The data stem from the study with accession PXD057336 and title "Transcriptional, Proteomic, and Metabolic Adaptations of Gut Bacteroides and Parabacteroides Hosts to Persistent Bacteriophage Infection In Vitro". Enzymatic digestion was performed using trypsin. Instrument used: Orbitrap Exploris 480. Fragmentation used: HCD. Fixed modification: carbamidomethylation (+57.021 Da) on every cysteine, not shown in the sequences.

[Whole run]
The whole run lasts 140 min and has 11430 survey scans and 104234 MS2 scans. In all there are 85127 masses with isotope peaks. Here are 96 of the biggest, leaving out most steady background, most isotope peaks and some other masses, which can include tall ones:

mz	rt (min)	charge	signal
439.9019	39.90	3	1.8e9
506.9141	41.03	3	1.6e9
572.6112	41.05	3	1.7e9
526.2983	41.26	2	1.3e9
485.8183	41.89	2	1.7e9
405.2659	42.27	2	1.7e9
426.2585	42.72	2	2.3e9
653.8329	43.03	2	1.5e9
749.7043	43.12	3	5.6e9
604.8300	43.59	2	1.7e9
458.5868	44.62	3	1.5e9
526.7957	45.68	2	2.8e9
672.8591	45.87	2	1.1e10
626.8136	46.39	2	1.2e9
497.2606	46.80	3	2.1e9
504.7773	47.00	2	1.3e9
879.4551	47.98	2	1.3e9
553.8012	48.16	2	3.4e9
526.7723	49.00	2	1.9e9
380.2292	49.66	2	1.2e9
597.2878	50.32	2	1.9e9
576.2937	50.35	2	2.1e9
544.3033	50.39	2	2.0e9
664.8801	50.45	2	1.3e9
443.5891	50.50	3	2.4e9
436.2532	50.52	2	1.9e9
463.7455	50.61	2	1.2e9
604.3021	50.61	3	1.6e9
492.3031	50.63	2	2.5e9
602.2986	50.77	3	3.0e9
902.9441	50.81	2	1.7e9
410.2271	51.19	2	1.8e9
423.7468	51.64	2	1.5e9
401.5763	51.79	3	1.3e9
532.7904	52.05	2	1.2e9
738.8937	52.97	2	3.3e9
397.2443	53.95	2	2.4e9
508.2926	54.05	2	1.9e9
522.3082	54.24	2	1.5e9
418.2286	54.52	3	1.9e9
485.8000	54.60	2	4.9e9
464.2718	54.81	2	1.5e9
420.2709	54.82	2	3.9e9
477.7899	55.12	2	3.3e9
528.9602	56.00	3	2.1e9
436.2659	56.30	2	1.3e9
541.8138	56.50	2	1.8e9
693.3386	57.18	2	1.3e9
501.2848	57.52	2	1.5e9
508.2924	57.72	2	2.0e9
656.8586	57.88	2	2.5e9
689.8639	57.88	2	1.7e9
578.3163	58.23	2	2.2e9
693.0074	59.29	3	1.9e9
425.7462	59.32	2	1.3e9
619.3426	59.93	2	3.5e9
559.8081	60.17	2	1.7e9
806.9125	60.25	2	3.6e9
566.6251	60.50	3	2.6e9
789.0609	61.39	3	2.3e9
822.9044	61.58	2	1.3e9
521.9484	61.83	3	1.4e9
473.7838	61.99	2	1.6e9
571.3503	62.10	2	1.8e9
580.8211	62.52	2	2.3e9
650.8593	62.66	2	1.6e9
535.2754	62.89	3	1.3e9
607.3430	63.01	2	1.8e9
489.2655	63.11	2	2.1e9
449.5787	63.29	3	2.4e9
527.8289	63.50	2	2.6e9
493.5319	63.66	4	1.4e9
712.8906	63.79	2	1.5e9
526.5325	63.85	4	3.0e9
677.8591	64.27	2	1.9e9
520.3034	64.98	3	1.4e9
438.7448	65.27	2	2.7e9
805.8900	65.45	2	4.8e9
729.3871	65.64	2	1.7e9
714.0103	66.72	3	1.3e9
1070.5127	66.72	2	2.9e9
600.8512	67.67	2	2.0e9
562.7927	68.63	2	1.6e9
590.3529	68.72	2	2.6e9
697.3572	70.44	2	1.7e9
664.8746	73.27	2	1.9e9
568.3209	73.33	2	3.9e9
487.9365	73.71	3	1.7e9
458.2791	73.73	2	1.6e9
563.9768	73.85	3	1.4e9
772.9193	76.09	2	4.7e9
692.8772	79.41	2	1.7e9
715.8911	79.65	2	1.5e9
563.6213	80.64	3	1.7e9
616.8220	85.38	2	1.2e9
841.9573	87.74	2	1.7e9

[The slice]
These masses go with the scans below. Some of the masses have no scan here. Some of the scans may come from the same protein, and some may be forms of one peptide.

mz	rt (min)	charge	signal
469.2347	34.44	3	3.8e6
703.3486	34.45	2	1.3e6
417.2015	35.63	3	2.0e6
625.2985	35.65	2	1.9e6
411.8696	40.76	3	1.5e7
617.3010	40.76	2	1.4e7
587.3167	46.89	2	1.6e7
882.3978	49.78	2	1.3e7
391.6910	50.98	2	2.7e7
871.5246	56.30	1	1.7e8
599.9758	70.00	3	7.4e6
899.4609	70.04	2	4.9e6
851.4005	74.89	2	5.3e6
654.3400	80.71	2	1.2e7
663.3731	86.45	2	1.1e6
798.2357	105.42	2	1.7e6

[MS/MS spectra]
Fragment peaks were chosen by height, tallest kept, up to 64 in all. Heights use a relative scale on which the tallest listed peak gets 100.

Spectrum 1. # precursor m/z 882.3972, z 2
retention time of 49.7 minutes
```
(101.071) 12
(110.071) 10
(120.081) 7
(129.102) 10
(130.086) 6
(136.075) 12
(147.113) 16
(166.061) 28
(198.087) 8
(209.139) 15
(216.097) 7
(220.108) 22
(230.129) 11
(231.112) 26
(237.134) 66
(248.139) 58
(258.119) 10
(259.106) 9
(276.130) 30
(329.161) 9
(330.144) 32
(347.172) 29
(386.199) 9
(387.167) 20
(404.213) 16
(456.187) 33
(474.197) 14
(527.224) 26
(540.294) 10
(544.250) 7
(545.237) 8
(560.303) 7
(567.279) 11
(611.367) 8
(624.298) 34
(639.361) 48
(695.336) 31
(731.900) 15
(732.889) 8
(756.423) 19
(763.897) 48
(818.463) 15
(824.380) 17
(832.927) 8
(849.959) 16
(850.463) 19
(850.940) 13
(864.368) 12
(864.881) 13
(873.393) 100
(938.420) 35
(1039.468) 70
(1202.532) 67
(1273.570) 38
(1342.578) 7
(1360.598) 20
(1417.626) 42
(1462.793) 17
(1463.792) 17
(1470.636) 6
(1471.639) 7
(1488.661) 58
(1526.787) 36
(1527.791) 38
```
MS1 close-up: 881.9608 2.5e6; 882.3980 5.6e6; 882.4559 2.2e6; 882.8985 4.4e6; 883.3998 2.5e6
Annotated peaks: 147.113 is y1, 404.213 is y3, 567.279 is y4, 624.298 is y5, 695.336 is y6, 824.380 is y7, 938.420 is y8, 1039.468 is y9, 1202.532 is y10, 1273.570 is y11, 1417.626 is y13, 347.172 is b3, 129.102 is y1-H2O, 130.086 is y1-NH3, 386.199 is y3-H2O, 259.106 is b2-NH3, 329.161 is b3-H2O, 330.144 is b3-NH3, 387.167 is b4-NH3, 474.197 is b5-NH3, 544.250 is b6-H2O, 545.237 is b6-NH3, 1342.578 is b13-H2O, 1470.636 is b14-H2O, 101.071 is a1, 248.139 is a2, 873.393 is precursor-H2O++, 198.087 is internal TN-H2O, 216.097 is internal TN, 120.081 is immonium F, 136.075 is immonium Y, 1471.639 is b14-H2O M+1
Ranking:
#1 QFAGSAYTNEAGYQEK: very high, 99%

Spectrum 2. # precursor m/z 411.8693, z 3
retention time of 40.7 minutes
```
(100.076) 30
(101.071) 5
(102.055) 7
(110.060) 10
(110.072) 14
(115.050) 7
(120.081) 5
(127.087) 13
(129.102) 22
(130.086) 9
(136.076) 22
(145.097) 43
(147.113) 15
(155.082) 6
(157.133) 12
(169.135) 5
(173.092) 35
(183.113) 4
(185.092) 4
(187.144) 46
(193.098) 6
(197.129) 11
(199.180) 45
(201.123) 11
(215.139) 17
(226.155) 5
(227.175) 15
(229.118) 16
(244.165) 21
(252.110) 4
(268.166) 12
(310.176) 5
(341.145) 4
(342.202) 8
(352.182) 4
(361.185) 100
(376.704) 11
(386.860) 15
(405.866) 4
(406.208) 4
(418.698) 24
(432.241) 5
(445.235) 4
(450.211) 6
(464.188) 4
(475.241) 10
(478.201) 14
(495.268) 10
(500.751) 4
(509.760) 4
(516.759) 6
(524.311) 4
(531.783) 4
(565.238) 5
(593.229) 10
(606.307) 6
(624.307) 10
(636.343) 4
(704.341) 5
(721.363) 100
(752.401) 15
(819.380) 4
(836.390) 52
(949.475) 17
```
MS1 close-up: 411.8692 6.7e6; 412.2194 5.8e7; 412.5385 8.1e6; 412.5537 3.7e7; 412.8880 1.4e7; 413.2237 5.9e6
Annotated peaks: 147.113 is y1, 310.176 is y2, 524.311 is y4, 752.401 is y6, 376.704 is y6++, 445.235 is y7++, 509.760 is y8++, 115.050 is b2, 129.102 is y1-H2O, 130.086 is y1-NH3, 500.751 is y8-H2O++, 464.188 is b5-H2O, 405.866 is precursor-H2O+++, 102.055 is immonium E, 110.072 is immonium H, 136.076 is immonium Y
Ranking:
#1 GGTEHPMTLYK: high, 90%

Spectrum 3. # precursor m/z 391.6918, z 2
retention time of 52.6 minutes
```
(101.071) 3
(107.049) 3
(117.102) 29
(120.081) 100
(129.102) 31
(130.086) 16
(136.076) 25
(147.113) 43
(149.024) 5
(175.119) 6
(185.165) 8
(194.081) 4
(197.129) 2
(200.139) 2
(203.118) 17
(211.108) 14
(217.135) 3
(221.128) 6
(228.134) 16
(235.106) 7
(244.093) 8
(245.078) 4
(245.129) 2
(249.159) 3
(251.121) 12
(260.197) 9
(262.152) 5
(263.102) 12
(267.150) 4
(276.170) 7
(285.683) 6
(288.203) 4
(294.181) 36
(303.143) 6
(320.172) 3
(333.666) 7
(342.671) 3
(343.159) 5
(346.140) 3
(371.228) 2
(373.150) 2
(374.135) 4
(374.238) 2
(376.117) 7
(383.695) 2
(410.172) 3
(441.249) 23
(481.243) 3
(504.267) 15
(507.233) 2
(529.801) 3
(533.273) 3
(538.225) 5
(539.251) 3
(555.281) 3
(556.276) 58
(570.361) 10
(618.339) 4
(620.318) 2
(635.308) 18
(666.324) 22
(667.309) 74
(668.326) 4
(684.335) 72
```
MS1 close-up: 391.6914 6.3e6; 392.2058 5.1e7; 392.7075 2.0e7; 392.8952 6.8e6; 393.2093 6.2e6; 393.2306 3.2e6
Annotated peaks: none
Ranking: no reliable match

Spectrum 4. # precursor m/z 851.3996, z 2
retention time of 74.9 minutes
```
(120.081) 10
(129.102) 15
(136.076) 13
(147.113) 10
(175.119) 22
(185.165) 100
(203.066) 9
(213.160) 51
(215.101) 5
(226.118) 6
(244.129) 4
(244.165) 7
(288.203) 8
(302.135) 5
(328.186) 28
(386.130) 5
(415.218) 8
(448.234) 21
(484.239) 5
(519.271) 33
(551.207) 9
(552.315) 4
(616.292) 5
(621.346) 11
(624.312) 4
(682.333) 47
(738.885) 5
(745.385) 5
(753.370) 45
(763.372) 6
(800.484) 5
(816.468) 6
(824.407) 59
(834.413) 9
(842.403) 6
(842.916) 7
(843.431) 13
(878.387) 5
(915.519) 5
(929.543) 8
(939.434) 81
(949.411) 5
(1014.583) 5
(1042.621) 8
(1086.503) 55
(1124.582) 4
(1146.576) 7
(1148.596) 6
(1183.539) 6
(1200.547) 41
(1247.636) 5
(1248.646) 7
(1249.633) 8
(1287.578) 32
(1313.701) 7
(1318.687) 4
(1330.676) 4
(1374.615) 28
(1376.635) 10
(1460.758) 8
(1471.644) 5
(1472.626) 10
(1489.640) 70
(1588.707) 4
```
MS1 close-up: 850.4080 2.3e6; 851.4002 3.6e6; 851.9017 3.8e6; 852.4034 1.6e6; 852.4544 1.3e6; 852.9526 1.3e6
Annotated peaks: 175.119 is y1, 288.203 is y2, 448.234 is y3, 519.271 is y4, 682.333 is y5, 753.370 is y6, 824.407 is y7, 939.434 is y8, 1086.503 is y9, 1200.547 is y10, 1287.578 is y11, 1374.615 is y12, 1489.640 is y13, 1588.707 is y14, 213.160 is b2, 328.186 is b3, 415.218 is b4, 616.292 is b6, 878.387 is b8, 484.239 is b5-H2O, 185.165 is a2, 203.066 is internal DS, 215.101 is internal VD, 302.135 is internal VDS, 120.081 is immonium F, 136.076 is immonium Y
Ranking:
#1 IVDSSNFDAAYACLR: very high, 99%

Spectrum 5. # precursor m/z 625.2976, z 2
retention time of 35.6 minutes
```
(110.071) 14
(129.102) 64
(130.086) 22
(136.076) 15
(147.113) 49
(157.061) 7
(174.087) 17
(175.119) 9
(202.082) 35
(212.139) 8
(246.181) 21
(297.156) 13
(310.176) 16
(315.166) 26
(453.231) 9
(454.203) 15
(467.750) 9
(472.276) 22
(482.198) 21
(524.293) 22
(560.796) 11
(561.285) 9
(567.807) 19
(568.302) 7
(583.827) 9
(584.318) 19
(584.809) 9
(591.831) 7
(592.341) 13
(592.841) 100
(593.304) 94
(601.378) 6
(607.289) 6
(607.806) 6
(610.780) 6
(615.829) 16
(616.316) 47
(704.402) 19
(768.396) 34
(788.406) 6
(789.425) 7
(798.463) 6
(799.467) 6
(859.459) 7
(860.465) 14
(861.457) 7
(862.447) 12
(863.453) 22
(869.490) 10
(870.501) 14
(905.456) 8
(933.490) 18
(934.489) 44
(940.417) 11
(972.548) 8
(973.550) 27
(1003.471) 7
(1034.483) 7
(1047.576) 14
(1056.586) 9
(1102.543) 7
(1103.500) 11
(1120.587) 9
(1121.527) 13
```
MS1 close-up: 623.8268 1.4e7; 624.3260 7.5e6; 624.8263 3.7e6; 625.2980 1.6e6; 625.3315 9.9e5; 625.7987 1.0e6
Relative to scan 2, this peptide measures about 15.99 Da heavier. Shared peaks include that scan's y1 and y2. Moved by the same mass, divided by the ion's charge: that scan's y6 to 768.396, y7++ to 453.231.
Annotated peaks: 147.113 is y1, 310.176 is y2, 768.396 is y6, 905.456 is y7, 453.231 is y7++, 482.198 is b5, 940.417 is b9, 129.102 is y1-H2O, 130.086 is y1-NH3, 704.402 is y6-CH4SO, 454.203 is a5, 110.071 is immonium H, 136.076 is immonium Y
Ranking:
#1 GGTEHPM(ox)TLYK: very high, 99%

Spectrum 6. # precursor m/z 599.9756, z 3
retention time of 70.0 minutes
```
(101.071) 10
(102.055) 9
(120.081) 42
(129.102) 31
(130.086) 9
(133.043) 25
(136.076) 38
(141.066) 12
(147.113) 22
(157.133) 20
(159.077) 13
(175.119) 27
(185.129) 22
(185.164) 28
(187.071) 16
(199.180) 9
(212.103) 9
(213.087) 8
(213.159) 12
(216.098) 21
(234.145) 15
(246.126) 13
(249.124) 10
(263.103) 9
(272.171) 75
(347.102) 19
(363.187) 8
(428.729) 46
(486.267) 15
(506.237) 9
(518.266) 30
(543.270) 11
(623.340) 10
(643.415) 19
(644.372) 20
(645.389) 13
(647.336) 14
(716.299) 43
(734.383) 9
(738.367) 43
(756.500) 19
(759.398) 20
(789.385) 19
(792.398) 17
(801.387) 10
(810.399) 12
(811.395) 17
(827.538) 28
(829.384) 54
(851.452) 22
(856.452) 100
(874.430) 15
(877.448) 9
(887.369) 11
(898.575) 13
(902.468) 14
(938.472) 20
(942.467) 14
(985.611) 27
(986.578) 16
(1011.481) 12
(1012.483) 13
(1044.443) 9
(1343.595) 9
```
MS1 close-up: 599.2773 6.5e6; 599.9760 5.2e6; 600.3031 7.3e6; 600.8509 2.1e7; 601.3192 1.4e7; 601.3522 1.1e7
Annotated peaks: 175.119 is y1, 644.372 is y5, 759.398 is y6, 856.452 is y7, 428.729 is y7++, 716.299 is b6, 829.384 is b7, 942.467 is b8, 801.387 is a7, 101.071 is immonium Q, 102.055 is immonium E, 136.076 is immonium Y
Ranking:
#1 HYQTGELIPDELVQR: high, 90%
Another precursor seems to contribute: ADCIDFLESK (2+), giving 147.113 is y1, 187.071 is b2, 234.145 is y2, 347.102 is b3, 363.187 is y3, 623.340 is y5, 738.367 is y6, 851.452 is y7, 1011.481 is y8

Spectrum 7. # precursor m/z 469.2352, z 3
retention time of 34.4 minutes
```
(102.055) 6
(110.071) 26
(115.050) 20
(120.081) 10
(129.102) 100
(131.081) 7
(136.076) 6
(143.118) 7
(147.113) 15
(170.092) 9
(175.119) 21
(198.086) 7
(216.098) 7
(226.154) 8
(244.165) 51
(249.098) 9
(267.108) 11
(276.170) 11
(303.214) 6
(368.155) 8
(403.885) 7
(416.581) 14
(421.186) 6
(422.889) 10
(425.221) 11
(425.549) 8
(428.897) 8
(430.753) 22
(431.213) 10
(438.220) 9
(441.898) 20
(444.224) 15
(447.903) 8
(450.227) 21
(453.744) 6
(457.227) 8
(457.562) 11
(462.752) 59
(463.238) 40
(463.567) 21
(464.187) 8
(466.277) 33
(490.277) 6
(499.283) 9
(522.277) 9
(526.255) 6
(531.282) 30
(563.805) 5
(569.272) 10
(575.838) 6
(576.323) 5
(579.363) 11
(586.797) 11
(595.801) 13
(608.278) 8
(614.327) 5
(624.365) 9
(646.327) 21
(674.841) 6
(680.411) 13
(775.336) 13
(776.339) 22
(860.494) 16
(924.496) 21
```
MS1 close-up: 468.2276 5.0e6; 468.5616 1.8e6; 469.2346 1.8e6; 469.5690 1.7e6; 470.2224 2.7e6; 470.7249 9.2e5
Relative to scan 5, this peptide measures about 156.10 Da heavier. Shifted by that mass, divided by the ion's charge: scan 5's y1 to 303.214 (y2 here), y2 to 466.277 (y3 here), y6 to 924.496 (y7 here), y7++ to 531.282 (y8++ here).
Annotated peaks: 175.119 is y1, 303.214 is y2, 466.277 is y3, 579.363 is y4, 680.411 is y5, 924.496 is y7, 462.752 is y7++, 531.282 is y8++, 595.801 is y9++, 646.327 is y10++, 674.841 is y11++, 450.227 is y11+++, 115.050 is b2, 216.098 is b3, 860.494 is y7-CH4SO, 430.753 is y7-CH4SO++, 453.744 is y7-H2O++, 499.283 is y8-CH4SO++, 522.277 is y8-H2O++, 563.805 is y9-CH4SO++, 586.797 is y9-H2O++, 614.327 is y10-CH4SO++, 198.086 is b3-H2O, 464.187 is b5-H2O, 447.903 is precursor-CH4SO+++, 249.098 is internal EH-H2O, 267.108 is internal EH, 368.155 is internal TEH, 102.055 is immonium E, 110.071 is immonium H, 136.076 is immonium Y
Ranking:
#1 GGTEHPM(ox)TLYKR: very high, 99%

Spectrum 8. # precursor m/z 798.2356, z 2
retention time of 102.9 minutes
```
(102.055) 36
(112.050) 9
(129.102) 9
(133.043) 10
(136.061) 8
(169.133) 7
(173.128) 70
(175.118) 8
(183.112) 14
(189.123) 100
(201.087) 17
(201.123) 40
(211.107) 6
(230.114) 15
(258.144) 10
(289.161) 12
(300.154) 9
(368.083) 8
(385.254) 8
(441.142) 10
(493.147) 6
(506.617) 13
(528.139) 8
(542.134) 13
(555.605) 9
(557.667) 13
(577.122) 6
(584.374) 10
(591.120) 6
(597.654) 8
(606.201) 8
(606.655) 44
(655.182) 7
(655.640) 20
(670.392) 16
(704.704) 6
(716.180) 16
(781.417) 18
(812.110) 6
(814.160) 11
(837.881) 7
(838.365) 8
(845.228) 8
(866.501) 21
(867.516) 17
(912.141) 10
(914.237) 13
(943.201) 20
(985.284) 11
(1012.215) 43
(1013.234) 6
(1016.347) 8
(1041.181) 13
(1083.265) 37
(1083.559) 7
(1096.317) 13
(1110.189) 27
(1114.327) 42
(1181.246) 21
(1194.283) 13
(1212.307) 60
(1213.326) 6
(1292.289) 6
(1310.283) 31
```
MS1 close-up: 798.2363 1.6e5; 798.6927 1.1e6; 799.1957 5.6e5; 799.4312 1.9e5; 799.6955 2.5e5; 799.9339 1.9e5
Annotated peaks: none
Ranking: none found

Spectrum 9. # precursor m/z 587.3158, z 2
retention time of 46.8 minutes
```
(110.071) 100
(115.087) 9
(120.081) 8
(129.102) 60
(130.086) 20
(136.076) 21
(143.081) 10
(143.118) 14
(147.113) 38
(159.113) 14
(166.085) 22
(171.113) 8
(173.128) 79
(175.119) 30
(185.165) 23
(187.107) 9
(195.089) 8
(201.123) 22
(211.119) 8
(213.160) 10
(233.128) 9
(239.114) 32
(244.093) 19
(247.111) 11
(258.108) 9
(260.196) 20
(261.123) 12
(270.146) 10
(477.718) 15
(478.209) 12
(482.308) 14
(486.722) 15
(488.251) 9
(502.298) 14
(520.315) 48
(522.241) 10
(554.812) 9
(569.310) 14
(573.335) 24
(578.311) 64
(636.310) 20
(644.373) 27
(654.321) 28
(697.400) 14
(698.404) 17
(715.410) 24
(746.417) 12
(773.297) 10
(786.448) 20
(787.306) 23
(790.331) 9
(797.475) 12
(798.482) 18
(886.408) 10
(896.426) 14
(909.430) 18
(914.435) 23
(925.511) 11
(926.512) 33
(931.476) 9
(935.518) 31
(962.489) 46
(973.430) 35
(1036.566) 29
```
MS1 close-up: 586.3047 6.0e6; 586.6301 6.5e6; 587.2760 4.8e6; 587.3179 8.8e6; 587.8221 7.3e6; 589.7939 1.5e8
Annotated peaks: 147.113 is y1, 260.196 is y2, 520.315 is y4, 935.518 is y8, 1036.566 is y9, 239.114 is b2, 654.321 is b6, 914.435 is b8, 129.102 is y1-H2O, 130.086 is y1-NH3, 502.298 is y4-H2O, 636.310 is b6-H2O, 896.426 is b8-H2O, 211.119 is a2, 578.311 is precursor-H2O++, 110.071 is immonium H, 136.076 is immonium Y
Ranking:
#1 HTSNTLPYLK: very high, 99%

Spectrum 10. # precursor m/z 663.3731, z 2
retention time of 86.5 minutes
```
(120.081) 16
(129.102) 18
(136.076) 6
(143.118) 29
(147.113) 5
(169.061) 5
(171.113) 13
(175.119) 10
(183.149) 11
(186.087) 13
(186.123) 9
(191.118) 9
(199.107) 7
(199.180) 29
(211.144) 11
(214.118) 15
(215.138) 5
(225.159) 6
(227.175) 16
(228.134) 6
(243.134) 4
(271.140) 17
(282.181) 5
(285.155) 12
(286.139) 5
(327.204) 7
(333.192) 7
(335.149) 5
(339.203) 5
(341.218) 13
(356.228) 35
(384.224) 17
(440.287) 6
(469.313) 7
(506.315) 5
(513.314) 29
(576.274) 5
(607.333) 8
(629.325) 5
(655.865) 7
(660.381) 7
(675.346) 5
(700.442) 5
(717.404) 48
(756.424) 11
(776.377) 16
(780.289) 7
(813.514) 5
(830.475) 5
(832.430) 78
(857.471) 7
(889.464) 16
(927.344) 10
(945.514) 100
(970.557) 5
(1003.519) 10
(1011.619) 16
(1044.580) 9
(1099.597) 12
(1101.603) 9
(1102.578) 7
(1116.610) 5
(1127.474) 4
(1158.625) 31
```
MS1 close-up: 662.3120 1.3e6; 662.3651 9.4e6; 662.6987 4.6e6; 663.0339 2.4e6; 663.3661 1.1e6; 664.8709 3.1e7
Annotated peaks: 175.119 is y1, 700.442 is y6, 813.514 is y7, 1011.619 is y9, 506.315 is y9++, 186.087 is b2, 169.061 is b2-NH3
Ranking:
#1 GQEPTIDALLIR: high, 90%

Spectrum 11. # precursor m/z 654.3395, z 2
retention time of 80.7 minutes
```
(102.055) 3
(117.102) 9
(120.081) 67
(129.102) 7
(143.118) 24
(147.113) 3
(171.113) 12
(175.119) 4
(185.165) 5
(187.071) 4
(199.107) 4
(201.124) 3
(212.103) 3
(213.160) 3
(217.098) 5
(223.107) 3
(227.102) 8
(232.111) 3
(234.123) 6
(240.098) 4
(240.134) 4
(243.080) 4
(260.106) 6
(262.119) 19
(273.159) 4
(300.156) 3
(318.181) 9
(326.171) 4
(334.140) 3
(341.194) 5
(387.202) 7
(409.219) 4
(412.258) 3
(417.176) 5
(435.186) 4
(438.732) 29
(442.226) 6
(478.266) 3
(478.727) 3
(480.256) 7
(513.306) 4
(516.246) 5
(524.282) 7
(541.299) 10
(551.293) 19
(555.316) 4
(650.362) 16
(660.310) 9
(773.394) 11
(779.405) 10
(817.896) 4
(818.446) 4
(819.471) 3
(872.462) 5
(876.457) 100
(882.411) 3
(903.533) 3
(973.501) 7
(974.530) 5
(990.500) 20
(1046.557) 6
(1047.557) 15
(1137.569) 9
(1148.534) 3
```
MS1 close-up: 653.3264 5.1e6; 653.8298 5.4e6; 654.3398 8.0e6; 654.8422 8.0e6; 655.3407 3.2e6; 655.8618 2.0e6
Annotated peaks: 175.119 is y1, 409.219 is y3, 480.256 is y4, 551.293 is y5, 650.362 is y6, 779.405 is y7, 876.457 is y8, 438.732 is y8++, 990.500 is y9, 1137.569 is y10, 171.113 is b2, 318.181 is b3, 143.118 is a2, 199.107 is internal PE-CO, 212.103 is internal NP, 227.102 is internal PE, 234.123 is internal FN-CO, 262.119 is internal FN, 300.156 is internal EVA, 326.171 is internal PEV, 102.055 is immonium E, 120.081 is immonium F
Ranking:
#1 GIFNPEVAASFR: very high, 99%
Another precursor seems to contribute: DAFTVLGFDHGK (2+), giving 147.113 is y1, 187.071 is b2, 334.140 is b3, 341.194 is y3, 435.186 is b4, 660.310 is y6, 773.394 is y7, 872.462 is y8

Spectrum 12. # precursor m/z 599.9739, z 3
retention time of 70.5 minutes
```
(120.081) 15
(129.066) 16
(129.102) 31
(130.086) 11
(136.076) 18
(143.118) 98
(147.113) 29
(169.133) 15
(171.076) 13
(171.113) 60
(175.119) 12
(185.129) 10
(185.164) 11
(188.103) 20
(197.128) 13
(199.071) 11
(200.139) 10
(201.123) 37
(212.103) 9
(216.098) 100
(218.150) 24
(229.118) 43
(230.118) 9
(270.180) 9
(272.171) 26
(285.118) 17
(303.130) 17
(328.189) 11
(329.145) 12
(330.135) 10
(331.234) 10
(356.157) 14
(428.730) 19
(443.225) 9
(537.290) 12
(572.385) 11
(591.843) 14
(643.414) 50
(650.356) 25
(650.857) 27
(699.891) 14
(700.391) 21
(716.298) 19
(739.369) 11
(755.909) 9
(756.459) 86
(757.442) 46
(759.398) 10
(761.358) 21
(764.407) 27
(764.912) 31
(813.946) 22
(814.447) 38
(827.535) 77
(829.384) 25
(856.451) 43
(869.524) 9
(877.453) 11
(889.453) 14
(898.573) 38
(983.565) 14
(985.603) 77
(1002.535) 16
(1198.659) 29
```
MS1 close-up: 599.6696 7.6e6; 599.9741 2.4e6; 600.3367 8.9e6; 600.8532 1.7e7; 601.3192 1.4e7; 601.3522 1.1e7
The same precursor as scan 6 and at about the same time. Shared peaks include that scan's b6, b7, y1, y6, y7 and y7++.
Annotated peaks: 175.119 is y1, 759.398 is y6, 856.451 is y7, 428.730 is y7++, 716.298 is b6, 829.384 is b7, 739.369 is b13-H2O++, 136.076 is immonium Y
Ranking:
#1 HYQTGELIPDELVQR: high, 90%
Another precursor seems to contribute: TNSAALAQILAK (2+), giving 147.113 is y1, 216.098 is b2, 218.150 is y2, 303.130 is b3, 331.234 is y3, 643.414 is y6, 827.535 is y8, 898.573 is y9, 985.603 is y10

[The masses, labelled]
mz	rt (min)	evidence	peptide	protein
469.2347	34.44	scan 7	GGTEHPM(ox)TLYKR	M3 family peptidase (A0AB37M7W0)
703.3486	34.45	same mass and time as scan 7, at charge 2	GGTEHPM(ox)TLYKR	M3 family peptidase (A0AB37M7W0)
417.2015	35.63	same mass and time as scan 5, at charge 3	GGTEHPM(ox)TLYK	M3 family peptidase (A0AB37M7W0)
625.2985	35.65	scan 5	GGTEHPM(ox)TLYK	M3 family peptidase (A0AB37M7W0)
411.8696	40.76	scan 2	GGTEHPMTLYK	M3 family peptidase (A0AB37M7W0)
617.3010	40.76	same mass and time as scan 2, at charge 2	GGTEHPMTLYK	M3 family peptidase (A0AB37M7W0)
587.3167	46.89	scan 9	HTSNTLPYLK	DJ-1/PfpI family protein (A0A139KLW5)
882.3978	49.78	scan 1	QFAGSAYTNEAGYQEK	DJ-1/PfpI family protein (A0A139KLW5)
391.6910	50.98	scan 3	no label	-
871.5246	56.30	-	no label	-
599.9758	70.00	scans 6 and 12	HYQTGELIPDELVQR	M3 family peptidase (A0AB37M7W0)
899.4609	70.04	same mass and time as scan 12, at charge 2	HYQTGELIPDELVQR	M3 family peptidase (A0AB37M7W0)
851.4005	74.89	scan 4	IVDSSNFDAAYACLR	M3 family peptidase (A0AB37M7W0)
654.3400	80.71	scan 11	GIFNPEVAASFR	M3 family peptidase (A0AB37M7W0)
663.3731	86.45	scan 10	GQEPTIDALLIR	M3 family peptidase (A0AB37M7W0)
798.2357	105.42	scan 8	no label	-

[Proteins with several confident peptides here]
- Scans 1 and 9: 2 peptides of DJ-1/PfpI family protein (HMPREF2531_05516, A0A139KLW5, Bacteroides intestinalis). These scans cover residues 124-149 of its 197 residues.
- Scans 2, 4, 5, 6, 7, 10, 11 and 12: 6 peptides of M3 family peptidase (DWZ32_20415, A0AB37M7W0, Bacteroides intestinalis). These scans cover residues 527-556, 637-648, 655-666 and 669-680 of its 685 residues.